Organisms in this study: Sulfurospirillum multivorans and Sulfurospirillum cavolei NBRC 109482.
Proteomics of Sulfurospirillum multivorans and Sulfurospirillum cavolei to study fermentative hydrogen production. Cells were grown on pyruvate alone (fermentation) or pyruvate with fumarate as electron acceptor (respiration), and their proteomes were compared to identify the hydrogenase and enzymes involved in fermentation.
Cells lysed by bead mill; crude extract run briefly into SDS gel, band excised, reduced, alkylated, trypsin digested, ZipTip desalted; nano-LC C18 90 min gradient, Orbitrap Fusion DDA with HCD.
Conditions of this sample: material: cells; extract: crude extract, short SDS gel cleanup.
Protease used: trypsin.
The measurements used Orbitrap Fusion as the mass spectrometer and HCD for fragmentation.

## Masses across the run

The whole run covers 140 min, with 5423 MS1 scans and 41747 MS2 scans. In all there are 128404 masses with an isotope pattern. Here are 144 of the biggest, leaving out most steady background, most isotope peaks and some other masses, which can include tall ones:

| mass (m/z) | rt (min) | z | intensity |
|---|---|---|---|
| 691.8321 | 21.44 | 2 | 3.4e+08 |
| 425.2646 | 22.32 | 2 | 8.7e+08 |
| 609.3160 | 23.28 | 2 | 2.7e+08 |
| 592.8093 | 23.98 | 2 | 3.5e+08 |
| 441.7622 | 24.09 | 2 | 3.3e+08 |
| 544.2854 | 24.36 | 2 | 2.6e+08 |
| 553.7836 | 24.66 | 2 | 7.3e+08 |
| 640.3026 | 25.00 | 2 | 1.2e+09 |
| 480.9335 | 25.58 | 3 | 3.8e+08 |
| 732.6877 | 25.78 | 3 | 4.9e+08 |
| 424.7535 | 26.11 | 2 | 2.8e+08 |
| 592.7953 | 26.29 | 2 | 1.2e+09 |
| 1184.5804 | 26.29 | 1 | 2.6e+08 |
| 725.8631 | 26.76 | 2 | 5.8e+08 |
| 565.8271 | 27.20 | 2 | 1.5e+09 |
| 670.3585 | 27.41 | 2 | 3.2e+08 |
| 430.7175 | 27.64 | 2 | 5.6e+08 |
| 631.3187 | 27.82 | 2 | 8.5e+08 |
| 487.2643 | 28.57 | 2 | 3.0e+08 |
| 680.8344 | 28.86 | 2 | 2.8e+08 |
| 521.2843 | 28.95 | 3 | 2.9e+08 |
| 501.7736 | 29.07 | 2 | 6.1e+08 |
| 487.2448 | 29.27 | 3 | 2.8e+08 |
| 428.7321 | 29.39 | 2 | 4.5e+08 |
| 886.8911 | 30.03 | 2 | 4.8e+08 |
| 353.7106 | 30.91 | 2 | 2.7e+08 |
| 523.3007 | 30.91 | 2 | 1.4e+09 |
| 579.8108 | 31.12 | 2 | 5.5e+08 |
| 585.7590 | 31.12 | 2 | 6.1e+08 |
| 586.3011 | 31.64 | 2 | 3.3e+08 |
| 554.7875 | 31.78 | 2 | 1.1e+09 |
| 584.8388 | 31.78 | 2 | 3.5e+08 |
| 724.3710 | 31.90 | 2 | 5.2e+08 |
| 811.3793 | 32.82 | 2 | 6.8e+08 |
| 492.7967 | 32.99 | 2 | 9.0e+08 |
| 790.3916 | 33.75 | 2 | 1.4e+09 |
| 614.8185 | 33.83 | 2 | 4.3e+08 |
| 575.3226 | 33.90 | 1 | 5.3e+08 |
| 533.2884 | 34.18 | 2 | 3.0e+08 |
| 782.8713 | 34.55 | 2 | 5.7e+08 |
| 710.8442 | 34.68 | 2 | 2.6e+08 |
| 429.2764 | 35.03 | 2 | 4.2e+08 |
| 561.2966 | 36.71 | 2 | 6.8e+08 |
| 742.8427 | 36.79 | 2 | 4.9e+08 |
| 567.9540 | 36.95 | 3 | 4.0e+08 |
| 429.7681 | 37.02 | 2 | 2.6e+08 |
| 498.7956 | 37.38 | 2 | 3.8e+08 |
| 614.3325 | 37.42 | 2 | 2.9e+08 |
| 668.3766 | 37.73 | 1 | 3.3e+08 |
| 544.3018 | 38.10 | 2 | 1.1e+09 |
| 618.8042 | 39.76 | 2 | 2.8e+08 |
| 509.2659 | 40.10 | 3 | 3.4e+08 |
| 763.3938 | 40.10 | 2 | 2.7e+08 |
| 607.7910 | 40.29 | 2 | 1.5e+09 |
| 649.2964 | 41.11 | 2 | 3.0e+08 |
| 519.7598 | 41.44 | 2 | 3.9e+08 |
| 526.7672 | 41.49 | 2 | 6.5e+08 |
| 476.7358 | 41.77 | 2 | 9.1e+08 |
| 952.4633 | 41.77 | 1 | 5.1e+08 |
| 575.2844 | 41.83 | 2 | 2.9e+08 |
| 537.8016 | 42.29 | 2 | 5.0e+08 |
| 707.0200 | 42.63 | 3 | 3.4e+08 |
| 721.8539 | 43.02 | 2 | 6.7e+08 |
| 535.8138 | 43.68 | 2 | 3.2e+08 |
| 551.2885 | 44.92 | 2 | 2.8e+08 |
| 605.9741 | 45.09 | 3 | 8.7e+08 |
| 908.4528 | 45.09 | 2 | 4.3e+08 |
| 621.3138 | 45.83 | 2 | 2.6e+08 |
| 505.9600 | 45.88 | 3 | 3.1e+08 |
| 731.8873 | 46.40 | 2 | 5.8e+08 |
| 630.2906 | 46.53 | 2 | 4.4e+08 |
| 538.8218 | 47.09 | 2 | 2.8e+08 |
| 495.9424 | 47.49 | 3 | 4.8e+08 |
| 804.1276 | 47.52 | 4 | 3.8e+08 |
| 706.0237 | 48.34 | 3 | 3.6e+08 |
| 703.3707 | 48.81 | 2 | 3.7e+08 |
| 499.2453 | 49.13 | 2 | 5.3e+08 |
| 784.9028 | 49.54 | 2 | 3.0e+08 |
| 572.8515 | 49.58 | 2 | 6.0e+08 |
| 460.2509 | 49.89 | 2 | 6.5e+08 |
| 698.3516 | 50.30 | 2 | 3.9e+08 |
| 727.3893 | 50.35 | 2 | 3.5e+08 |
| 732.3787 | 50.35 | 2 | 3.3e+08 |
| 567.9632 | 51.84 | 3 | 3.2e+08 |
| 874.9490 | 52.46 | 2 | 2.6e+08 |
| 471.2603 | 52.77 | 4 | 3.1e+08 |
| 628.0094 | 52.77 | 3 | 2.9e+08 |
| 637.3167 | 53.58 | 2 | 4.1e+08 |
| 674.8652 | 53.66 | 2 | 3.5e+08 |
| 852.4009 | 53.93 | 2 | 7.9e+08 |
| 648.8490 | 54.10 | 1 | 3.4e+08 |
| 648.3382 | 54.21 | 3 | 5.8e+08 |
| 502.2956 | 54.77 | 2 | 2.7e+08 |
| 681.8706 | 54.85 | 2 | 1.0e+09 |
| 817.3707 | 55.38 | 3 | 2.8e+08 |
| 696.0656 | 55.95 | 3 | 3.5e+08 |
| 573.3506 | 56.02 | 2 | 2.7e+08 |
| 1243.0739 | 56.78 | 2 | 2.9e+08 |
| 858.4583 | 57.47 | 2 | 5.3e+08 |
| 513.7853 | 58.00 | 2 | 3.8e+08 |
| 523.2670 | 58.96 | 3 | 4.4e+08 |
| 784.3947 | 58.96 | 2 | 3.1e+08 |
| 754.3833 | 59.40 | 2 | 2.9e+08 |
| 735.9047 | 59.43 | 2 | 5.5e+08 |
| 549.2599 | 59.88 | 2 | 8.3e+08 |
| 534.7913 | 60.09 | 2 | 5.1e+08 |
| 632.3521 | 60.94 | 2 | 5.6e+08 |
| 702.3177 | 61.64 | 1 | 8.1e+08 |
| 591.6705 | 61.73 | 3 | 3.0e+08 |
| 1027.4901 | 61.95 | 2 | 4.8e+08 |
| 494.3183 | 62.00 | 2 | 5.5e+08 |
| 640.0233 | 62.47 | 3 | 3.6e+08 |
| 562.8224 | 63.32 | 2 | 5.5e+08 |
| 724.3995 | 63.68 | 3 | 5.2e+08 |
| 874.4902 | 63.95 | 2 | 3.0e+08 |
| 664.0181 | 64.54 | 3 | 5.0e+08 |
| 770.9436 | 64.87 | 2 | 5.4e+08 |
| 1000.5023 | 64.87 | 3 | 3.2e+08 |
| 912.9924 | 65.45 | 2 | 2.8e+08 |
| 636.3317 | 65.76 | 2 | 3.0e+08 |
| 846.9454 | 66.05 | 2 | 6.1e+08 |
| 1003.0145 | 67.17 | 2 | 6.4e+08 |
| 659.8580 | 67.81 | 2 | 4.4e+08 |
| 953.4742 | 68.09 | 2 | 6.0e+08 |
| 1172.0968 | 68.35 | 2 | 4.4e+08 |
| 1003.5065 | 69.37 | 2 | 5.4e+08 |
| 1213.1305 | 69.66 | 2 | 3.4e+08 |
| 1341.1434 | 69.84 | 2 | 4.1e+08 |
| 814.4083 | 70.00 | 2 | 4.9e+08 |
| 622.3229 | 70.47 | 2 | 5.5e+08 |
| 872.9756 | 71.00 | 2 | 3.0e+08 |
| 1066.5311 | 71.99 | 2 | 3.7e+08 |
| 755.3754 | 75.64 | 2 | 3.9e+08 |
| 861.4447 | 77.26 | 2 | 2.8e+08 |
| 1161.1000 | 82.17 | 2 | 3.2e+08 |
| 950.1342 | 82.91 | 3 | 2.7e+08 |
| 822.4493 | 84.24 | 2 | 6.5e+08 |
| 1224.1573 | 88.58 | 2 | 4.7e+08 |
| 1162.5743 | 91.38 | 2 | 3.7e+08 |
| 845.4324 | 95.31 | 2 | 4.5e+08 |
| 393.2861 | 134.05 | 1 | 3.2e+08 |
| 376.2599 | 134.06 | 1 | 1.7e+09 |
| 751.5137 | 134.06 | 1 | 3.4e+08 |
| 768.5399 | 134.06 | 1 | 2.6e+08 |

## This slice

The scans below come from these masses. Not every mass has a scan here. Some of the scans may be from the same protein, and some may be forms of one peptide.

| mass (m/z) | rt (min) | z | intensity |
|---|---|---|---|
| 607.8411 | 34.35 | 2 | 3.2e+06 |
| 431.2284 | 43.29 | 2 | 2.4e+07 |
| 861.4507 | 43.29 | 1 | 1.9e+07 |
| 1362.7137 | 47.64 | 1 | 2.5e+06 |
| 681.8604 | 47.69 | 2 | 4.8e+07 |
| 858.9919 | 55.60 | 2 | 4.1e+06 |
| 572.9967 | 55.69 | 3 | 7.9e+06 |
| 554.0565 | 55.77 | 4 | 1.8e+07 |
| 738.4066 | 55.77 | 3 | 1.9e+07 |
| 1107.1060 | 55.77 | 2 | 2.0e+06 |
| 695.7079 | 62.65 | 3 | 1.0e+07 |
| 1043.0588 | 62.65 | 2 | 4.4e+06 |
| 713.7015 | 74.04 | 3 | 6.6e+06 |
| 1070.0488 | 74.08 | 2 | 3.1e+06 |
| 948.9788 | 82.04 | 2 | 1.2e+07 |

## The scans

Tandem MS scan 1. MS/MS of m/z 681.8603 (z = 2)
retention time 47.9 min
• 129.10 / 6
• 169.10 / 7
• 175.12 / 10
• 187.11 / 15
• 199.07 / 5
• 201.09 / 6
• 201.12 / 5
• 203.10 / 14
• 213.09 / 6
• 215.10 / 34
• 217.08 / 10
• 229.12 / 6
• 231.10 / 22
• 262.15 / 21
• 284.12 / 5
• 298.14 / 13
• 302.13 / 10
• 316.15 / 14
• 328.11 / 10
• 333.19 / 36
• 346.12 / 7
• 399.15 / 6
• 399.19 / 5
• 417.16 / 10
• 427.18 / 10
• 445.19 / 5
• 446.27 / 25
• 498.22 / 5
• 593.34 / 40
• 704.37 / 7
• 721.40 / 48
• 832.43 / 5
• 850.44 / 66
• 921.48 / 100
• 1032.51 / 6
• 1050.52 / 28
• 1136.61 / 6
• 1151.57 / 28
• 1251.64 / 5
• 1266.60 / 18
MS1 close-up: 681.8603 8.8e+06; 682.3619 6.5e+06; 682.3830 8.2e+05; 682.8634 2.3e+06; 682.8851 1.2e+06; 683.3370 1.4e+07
Assignments: y1 +R 175.12, y2 +S 262.15, b2 +ID 229.12, b4 +TD 445.19, b4-H2O 427.18, a2 201.12
Likeliest peptide: IDTDTESIIISR
ID confidence: 90%
From: SSU ribosomal protein S1p (SMUL_0798, A0AA86AJX6)

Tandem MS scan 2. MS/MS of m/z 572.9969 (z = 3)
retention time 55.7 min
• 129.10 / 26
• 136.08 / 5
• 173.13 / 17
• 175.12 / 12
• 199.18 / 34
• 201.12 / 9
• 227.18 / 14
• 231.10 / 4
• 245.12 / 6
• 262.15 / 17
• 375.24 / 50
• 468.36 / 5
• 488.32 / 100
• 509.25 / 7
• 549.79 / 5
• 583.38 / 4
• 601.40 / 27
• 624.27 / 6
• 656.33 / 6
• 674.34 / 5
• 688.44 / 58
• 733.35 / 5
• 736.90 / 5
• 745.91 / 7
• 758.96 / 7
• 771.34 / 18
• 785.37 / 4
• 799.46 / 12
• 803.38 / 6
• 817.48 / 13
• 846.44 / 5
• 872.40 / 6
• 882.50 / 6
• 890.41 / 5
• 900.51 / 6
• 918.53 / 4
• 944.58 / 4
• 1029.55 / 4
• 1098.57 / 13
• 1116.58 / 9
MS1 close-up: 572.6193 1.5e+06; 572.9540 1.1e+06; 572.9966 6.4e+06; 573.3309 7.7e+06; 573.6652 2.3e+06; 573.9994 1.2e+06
Against scan 1, this peptide measures about 354.26 Da heavier. Recurring here: scan 1's y1 and y2. Moved by the same mass: that scan's b2 to 583.38 (b5 here), b4 to 799.46 (b7 here).
Assignments: y1 +R 175.12, y2 +S 262.15, y3 +I 375.24, y4 +I 488.32, y5 +I 601.40, y6 +S 688.44, y7 +E 817.48, y8 +T 918.53, y13 2+ 745.91, b2 +II 227.18, b4 +KI 468.36, b5 +D 583.38, b7 +TD 799.46, b8 +T 900.51, b9 +E 1029.55, b10 +S 1116.58, y2-NH3 245.12, y13-H2O 2+ 736.90, b8-H2O 882.50, b10-H2O 1098.57, b10-H2O 2+ 549.79, a2 199.18, internal-SI-CO 173.13, internal-SI 201.12, internal-TE 231.10
Likeliest peptide: IIKIDTDTESIIISR
ID confidence: 99%
From: SSU ribosomal protein S1p (SMUL_0798, A0AA86AJX6)

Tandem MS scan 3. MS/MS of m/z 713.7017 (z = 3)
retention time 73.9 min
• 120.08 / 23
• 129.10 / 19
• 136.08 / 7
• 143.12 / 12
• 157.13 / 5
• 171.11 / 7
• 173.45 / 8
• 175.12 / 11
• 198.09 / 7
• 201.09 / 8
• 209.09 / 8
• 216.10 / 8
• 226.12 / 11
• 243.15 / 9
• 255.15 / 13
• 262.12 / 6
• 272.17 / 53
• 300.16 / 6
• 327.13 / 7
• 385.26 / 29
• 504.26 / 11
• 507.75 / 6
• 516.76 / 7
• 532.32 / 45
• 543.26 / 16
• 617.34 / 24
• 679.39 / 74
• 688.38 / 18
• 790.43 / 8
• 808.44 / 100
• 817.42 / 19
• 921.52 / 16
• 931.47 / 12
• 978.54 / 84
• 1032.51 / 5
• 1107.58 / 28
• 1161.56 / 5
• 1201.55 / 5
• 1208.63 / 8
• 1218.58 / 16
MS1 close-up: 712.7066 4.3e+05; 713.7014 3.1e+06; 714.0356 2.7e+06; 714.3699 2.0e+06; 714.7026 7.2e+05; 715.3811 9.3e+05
Assignments: y1 +R 175.12, y2 +P 272.17, y3 +L 385.26, y4 +F 532.32, y5 +F 679.39, y6 +E 808.44, y7 +I 921.52, y8 +G 978.54, y9 +E 1107.58, y10 +T 1208.63, b2 +NK 243.15, b5 +GGF 504.26, b6 +I 617.34, b7 +A 688.38, b8 +E 817.42, b9 +N 931.47, b10 +T 1032.51, b10 2+ 516.76, b11 +E 1161.56, b12 +G 1218.58, y2-NH3 255.15, y6-H2O 790.43, b2-NH3 226.12, b10-H2O 2+ 507.75, b12-NH3 1201.55, internal-GI-CO 143.12, internal-GI 171.11, internal-NT-H2O 198.09, internal-AE 201.09, internal-NT 216.10, internal-GGF 262.12, internal-EGI 300.16, imm F 120.08
Likeliest peptide: NKGGFIAENTEGIEFFLPR
ID confidence: 98%
From: SSU ribosomal protein S1p (SMUL_0798, A0AA86AJX6)

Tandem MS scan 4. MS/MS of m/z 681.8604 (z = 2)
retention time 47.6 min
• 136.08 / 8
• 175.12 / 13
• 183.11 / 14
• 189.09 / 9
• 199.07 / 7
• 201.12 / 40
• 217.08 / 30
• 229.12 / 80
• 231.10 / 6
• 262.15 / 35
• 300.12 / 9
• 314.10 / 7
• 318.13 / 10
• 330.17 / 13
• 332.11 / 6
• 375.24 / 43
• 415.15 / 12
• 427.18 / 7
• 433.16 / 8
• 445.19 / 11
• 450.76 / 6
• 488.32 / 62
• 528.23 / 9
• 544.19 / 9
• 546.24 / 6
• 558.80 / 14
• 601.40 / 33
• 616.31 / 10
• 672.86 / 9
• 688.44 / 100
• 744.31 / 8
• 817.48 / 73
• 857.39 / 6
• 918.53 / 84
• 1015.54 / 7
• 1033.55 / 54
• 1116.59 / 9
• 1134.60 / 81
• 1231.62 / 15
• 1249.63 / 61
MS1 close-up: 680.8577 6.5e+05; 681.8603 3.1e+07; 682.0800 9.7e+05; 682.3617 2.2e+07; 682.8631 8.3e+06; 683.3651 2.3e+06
The same precursor as scan 1 and at about the same time. The peaks in common include that scan's b2, b4, y1 and y2.
Assignments: y1 +R 175.12, y2 +S 262.15, y3 +I 375.24, y4 +I 488.32, y5 +I 601.40, y6 +S 688.44, y7 +E 817.48, y8 +T 918.53, y9 +D 1033.55, y10 +T 1134.60, y11 +D 1249.63, b2 +ID 229.12, b3 +T 330.17, b4 +D 445.19, b5 +T 546.24, y8-H2O 2+ 450.76, y9-H2O 1015.54, y10-H2O 1116.59, y10-H2O 2+ 558.80, y11-H2O 1231.62, y11-H2O 2+ 616.31, b4-H2O 427.18, b5-H2O 528.23, b7-H2O 744.31, b8-H2O 857.39, a2 201.12, parent-H2O 2+ 672.86, internal-DT-CO 189.09, internal-DT-H2O 199.07, internal-DT 217.08, internal-TE 231.10, internal-TDT-H2O 300.12, internal-DTD-H2O 314.10, internal-TDT 318.13, internal-DTD 332.11, internal-DTDT 433.16
Likeliest peptide: IDTDTESIIISR
ID confidence: 99%
From: SSU ribosomal protein S1p (SMUL_0798, A0AA86AJX6)

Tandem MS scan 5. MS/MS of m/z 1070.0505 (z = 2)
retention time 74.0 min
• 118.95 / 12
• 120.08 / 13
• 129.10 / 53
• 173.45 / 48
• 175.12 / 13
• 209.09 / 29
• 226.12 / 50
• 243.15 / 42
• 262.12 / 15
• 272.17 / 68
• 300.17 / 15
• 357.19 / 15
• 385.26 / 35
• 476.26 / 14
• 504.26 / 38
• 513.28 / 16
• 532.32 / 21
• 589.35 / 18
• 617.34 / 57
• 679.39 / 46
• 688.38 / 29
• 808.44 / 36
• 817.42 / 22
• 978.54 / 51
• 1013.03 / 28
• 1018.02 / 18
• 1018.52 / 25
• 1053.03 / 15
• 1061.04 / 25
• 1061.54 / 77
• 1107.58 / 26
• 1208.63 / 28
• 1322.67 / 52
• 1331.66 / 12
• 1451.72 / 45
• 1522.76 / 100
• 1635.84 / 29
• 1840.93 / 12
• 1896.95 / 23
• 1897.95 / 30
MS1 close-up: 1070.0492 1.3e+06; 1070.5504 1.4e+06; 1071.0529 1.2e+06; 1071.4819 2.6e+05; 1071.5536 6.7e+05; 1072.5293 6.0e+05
The same neutral mass as scan 3, in a different charge state and at about the same time. Recurring here: scan 3's y2, y3, y4, y5, y6, y8, y9 and y10.
Assignments: y1 +R 175.12, y2 +P 272.17, y3 +L 385.26, y4 +F 532.32, y5 +F 679.39, y6 +E 808.44, y8 +GI 978.54, y9 +E 1107.58, y10 +T 1208.63, y11 +N 1322.67, y12 +E 1451.72, y13 +A 1522.76, y14 +I 1635.84, y17 +GGF 1896.95, y18 2+ +K 1013.03, b2 +NK 243.15, b3 +G 300.17, b4 +G 357.19, b5 +F 504.26, b6 +I 617.34, b7 +A 688.38, b8 +E 817.42, b13 1331.66, b2-NH3 226.12, a5 476.26, a6 589.35, parent-H2O 2+ 1061.04, parent-NH3 2+ 1061.54, internal-GGF 262.12, imm F 120.08, y17 isotope 1897.95
Likeliest peptide: NKGGFIAENTEGIEFFLPR
ID confidence: 99%
From: SSU ribosomal protein S1p (SMUL_0798, A0AA86AJX6)

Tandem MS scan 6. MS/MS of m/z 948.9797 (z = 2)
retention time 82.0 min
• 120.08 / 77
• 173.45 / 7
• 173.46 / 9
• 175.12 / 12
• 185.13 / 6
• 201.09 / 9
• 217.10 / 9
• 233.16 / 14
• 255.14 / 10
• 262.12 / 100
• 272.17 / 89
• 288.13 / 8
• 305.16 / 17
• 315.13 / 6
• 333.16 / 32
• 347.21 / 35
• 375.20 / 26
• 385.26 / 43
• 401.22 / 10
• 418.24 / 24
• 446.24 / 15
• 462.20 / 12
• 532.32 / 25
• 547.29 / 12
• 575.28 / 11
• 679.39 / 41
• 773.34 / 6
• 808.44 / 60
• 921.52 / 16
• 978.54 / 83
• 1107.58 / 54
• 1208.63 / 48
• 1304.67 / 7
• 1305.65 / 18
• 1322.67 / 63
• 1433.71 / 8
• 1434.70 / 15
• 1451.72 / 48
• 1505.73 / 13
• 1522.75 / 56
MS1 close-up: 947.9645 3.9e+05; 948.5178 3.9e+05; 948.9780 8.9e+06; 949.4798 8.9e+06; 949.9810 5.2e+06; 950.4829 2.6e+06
Against scan 3, the neutral mass is about 242.14 Da lighter. Recurring here: that scan's y3, y4, y5, y6, y7, y8, y9 and y10. Shifted by that mass: scan 3's b5 to 262.12 (b3 here), b6 to 375.20 (b4 here), b7 to 446.24 (b5 here), b8 to 575.28 (b6 here).
Assignments: y1 +R 175.12, y2 +P 272.17, y3 +L 385.26, y4 +F 532.32, y5 +F 679.39, y6 +E 808.44, y7 +I 921.52, y8 +G 978.54, y9 +E 1107.58, y10 +T 1208.63, y11 +N 1322.67, y12 +E 1451.72, y13 +A 1522.75, b3 +GGF 262.12, b4 +I 375.20, b5 +A 446.24, b6 +E 575.28, y2-NH3 255.14, y11-H2O 1304.67, y11-NH3 1305.65, y12-H2O 1433.71, y12-NH3 1434.70, y13-NH3 1505.73, b8-NH3 773.34, a4 347.21, a5 418.24, a6 547.29, internal-IA 185.13, internal-AE 201.09, internal-AEN 315.13, imm F 120.08
Likeliest peptide: GGFIAENTEGIEFFLPR
ID confidence: 99%
From: SSU ribosomal protein S1p (SMUL_0798, A0AA86AJX6)

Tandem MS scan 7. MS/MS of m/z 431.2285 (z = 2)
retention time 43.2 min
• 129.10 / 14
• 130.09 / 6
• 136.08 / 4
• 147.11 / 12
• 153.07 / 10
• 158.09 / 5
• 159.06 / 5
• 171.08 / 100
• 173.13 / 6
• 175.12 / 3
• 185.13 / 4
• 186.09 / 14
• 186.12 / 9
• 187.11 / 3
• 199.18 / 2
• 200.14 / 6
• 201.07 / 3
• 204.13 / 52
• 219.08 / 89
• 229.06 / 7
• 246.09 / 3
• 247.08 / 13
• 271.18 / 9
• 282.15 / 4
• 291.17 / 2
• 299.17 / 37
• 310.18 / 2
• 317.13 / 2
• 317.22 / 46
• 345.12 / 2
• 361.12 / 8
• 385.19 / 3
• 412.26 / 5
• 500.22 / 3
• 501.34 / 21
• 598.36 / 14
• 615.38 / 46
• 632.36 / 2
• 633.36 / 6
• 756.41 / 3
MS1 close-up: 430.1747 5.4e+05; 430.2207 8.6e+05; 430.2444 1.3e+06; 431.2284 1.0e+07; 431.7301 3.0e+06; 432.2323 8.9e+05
Assignments: y1 +K 147.11, y2 +G 204.13, y3 +L 317.22, y5 +AL 501.34, y6 +N 615.38, b2 +DM 247.08, b3 +N 361.12, y1-H2O 129.10, y1-NH3 130.09, y2-H2O 186.12, y2-NH3 187.11, y6-NH3 598.36, b2-H2O 229.06, a2 219.08, internal-NA-CO 158.09, internal-AL 185.13, internal-NA 186.09, internal-MN 246.09, internal-NAL 299.17, internal-MNA 317.13, internal-NALL 412.26
Likeliest peptide: DMNALLGK
ID confidence: 99%
From: SSU ribosomal protein S1p (SMUL_0798, A0AA86AJX6)

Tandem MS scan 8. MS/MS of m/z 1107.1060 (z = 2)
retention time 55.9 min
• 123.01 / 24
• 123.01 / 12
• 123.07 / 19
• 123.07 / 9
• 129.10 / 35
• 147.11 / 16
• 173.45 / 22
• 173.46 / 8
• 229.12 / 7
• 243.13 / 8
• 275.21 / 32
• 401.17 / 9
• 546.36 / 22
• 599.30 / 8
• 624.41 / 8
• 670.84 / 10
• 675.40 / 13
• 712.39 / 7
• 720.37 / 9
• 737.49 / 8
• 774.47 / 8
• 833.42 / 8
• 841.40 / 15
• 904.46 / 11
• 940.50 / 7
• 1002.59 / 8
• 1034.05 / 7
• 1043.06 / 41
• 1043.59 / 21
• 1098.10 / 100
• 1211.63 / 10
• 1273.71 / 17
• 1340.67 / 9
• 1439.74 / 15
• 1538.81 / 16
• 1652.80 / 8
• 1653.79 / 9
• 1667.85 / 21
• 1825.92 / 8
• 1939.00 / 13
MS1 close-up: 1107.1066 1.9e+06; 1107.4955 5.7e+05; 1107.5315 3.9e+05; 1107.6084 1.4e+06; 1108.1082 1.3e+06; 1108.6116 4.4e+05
Assignments: y1 +K 147.11, y2 +K 275.21, y5 +GTI 546.36, y6 +E 675.40, y7 +V 774.47, y9 +EV 1002.59, y11 +RD 1273.71, b2 +EI 243.13, b5 +VQE 599.30, b6 +L 712.39, b8 +ID 940.50, b10 +RD 1211.63, b11 +E 1340.67, b11 2+ 670.84, b12 +V 1439.74, b12 2+ 720.37, b13 +V 1538.81, b14 +E 1667.85, b16 +GT 1825.92, b17 +I 1939.00, b18 2+ +K 1034.05, y1-H2O 129.10, b16-H2O 2+ 904.46, parent-H2O 2+ 1098.10, internal-ID 229.12
Likeliest peptide: EIVQELIDRDEVVEGTIKK
ID confidence: 95%
From: SSU ribosomal protein S1p (SMUL_0798, A0AA86AJX6)

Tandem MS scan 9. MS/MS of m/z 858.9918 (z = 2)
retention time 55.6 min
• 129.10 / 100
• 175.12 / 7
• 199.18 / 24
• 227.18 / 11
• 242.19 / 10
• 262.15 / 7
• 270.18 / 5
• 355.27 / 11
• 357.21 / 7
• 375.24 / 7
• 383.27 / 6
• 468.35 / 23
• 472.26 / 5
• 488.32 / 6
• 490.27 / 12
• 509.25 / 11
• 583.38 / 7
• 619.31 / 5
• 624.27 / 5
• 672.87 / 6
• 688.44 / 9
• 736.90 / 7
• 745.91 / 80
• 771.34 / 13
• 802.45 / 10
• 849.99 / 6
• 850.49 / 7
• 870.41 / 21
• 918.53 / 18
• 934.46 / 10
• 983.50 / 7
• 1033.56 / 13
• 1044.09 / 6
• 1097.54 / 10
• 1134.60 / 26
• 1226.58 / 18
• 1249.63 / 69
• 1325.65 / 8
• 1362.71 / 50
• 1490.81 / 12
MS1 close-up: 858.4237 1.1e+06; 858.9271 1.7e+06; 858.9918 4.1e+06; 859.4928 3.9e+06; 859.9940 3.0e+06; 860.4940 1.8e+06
Same neutral mass as scan 2, at another charge and at about the same time. Shared peaks include scan 2's b5, y1, y2, y3, y4, y6, y8 and y13 2+.
Assignments: y1 +R 175.12, y2 +S 262.15, y3 +I 375.24, y4 +I 488.32, y6 +SI 688.44, y8 +TE 918.53, y9 +D 1033.56, y10 +T 1134.60, y11 +D 1249.63, y12 +I 1362.71, y13 +K 1490.81, y13 2+ 745.91, y14 2+ +I 802.45, b2 +II 227.18, b3 +K 355.27, b4 +I 468.35, b5 +D 583.38, y13-H2O 2+ 736.90, a2 199.18, parent-H2O 2+ 849.99, internal-IK 242.19, internal-KID 357.21, parent-H2O 2+ isotope 850.49
Likeliest peptide: IIKIDTDTESIIISR
ID confidence: 99%
From: SSU ribosomal protein S1p (SMUL_0798, A0AA86AJX6)

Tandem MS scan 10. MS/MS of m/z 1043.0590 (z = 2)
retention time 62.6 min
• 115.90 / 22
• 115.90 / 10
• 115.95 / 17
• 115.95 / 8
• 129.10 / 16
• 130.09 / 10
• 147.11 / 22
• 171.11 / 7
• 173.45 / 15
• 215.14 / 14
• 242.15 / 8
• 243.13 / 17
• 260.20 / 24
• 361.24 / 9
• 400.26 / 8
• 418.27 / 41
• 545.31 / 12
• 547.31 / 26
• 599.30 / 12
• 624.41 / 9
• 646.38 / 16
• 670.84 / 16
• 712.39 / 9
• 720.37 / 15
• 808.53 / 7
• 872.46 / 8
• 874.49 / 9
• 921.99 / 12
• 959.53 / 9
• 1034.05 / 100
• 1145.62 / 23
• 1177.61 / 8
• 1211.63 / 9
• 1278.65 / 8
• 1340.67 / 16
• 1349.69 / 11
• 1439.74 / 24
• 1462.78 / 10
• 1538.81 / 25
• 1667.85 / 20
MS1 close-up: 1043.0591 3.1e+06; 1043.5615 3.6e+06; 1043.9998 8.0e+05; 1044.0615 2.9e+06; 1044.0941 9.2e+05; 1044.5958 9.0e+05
Relative to scan 8, the neutral mass is about 128.09 Da lighter. The peaks in common include scan 8's b10, b11, b11 2+, b12, b12 2+, b13, b14 and y1. Moved by the same mass: scan 8's y5 to 418.27 (y4 here), y6 to 547.31 (y5 here), y7 to 646.38 (y6 here), y9 to 874.49 (y8 here), y11 to 1145.62 (y10 here).
Assignments: y1 +K 147.11, y2 +I 260.20, y3 +T 361.24, y4 +G 418.27, y5 +E 547.31, y6 +V 646.38, y8 +EV 874.49, y10 +RD 1145.62, y15 2+ 872.46, y16 2+ +V 921.99, b2 +EI 243.13, b5 +VQE 599.30, b6 +L 712.39, b10 1211.63, b11 +E 1340.67, b11 2+ 670.84, b12 +V 1439.74, b12 2+ 720.37, b13 +V 1538.81, b14 +E 1667.85, y1-H2O 129.10, y1-NH3 130.09, y4-H2O 400.26, a2 215.14, parent-H2O 2+ 1034.05
Likeliest peptide: EIVQELIDRDEVVEGTIK
ID confidence: 98%
From: SSU ribosomal protein S1p (SMUL_0798, A0AA86AJX6)

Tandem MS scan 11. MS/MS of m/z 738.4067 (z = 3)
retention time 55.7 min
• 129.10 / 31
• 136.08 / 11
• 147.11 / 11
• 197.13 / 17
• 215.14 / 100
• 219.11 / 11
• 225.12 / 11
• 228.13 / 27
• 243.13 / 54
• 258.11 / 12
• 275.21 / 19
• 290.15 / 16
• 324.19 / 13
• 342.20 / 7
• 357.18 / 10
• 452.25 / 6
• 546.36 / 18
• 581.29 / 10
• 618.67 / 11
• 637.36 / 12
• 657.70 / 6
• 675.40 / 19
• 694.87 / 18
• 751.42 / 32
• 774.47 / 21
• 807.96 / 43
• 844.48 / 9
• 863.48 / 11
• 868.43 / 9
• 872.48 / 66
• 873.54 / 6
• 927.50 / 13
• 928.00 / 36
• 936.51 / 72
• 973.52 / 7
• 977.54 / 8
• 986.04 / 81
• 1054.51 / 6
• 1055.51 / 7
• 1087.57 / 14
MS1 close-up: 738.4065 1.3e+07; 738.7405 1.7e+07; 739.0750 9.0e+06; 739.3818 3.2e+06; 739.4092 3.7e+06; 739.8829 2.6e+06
The same neutral mass as scan 8, in a different charge state and at about the same time. Shared peaks include scan 8's b2, y1, y2, y5, y6 and y7.
Assignments: y1 +K 147.11, y2 +K 275.21, y5 +GTI 546.36, y6 +E 675.40, y7 +V 774.47, y8 +V 873.54, y11 2+ +RDE 637.36, y12 2+ +D 694.87, y13 2+ +I 751.42, y14 2+ +L 807.96, y15 2+ +E 872.48, y16 2+ +Q 936.51, y17 2+ +V 986.04, y17 3+ 657.70, b2 +EI 243.13, b3 +V 342.20, y1-H2O 129.10, y15-H2O 2+ 863.48, y16-H2O 2+ 927.50, y16-NH3 2+ 928.00, y17-NH3 2+ 977.54, b2-H2O 225.12, b3-H2O 324.19, b4-H2O 452.25, b5-H2O 581.29, a2 215.14, internal-QE 258.11, internal-VQE 357.18
Likeliest peptide: EIVQELIDRDEVVEGTIKK
ID confidence: 99%
From: SSU ribosomal protein S1p (SMUL_0798, A0AA86AJX6)
Probable co-eluting peptide: GGLYNEDALVEGIK [z=2] - b3 228.13, y8 844.48, y9 973.52, y10 1087.57

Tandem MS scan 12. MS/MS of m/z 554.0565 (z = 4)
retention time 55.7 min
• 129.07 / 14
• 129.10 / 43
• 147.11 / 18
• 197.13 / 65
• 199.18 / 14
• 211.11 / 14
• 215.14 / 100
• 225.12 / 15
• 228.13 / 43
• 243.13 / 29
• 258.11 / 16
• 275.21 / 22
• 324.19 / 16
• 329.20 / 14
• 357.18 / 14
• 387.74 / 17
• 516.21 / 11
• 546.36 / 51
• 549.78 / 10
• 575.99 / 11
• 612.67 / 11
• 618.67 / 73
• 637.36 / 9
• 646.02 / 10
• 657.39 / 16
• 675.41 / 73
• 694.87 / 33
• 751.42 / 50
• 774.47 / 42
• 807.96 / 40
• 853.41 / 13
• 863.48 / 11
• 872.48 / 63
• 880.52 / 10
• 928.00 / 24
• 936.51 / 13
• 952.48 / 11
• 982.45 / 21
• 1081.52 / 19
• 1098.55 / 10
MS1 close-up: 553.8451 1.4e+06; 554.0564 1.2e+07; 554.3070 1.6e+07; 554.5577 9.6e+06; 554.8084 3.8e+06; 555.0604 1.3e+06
The same neutral mass as scan 8, at another charge and at about the same time. Recurring here: scan 8's b2, y1, y2, y5, y6 and y7.
Assignments: y1 +K 147.11, y2 +K 275.21, y5 +GTI 546.36, y6 +E 675.41, y7 +V 774.47, y7 2+ 387.74, y11 2+ 637.36, y12 2+ +D 694.87, y13 2+ +I 751.42, y14 2+ +L 807.96, y15 2+ +E 872.48, y16 2+ +Q 936.51, b2 +EI 243.13, y1-H2O 129.10, y6-H2O 657.39, y6-H2O 2+ 329.20, y15-H2O 2+ 863.48, y16-NH3 2+ 928.00, b2-H2O 225.12, b3-H2O 324.19, a2 215.14, internal-VQ 228.13, internal-QE 258.11, internal-VQE 357.18, internal-DRDE 516.21
Likeliest peptide: EIVQELIDRDEVVEGTIKK
ID confidence: 99%
From: SSU ribosomal protein S1p (SMUL_0798, A0AA86AJX6)

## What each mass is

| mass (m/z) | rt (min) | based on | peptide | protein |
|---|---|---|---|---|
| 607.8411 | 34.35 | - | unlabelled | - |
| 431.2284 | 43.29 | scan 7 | DMNALLGK | SSU ribosomal protein S1p (A0AA86AJX6) |
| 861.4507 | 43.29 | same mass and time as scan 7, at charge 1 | DMNALLGK | SSU ribosomal protein S1p (A0AA86AJX6) |
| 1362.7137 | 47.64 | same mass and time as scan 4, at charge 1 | IDTDTESIIISR | SSU ribosomal protein S1p (A0AA86AJX6) |
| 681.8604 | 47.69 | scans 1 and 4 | IDTDTESIIISR | SSU ribosomal protein S1p (A0AA86AJX6) |
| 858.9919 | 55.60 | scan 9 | IIKIDTDTESIIISR | SSU ribosomal protein S1p (A0AA86AJX6) |
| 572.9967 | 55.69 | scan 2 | IIKIDTDTESIIISR | SSU ribosomal protein S1p (A0AA86AJX6) |
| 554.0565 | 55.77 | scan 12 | EIVQELIDRDEVVEGTIKK | SSU ribosomal protein S1p (A0AA86AJX6) |
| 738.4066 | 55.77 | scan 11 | EIVQELIDRDEVVEGTIKK | SSU ribosomal protein S1p (A0AA86AJX6) |
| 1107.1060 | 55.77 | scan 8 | EIVQELIDRDEVVEGTIKK | SSU ribosomal protein S1p (A0AA86AJX6) |
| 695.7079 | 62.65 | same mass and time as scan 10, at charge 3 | EIVQELIDRDEVVEGTIK | SSU ribosomal protein S1p (A0AA86AJX6) |
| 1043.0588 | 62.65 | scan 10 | EIVQELIDRDEVVEGTIK | SSU ribosomal protein S1p (A0AA86AJX6) |
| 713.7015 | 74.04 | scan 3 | NKGGFIAENTEGIEFFLPR | SSU ribosomal protein S1p (A0AA86AJX6) |
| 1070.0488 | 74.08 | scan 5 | NKGGFIAENTEGIEFFLPR | SSU ribosomal protein S1p (A0AA86AJX6) |
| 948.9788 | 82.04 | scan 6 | GGFIAENTEGIEFFLPR | SSU ribosomal protein S1p (A0AA86AJX6) |

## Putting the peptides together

- Scans 1, 2, 3, 4, 5, 6, 7, 8, 9, 10, 11 and 12: 7 peptides of SSU ribosomal protein S1p (SMUL_0798, A0AA86AJX6). These scans cover residues 142-160, 167-174, 180-194 and 207-225 of its 569 residues.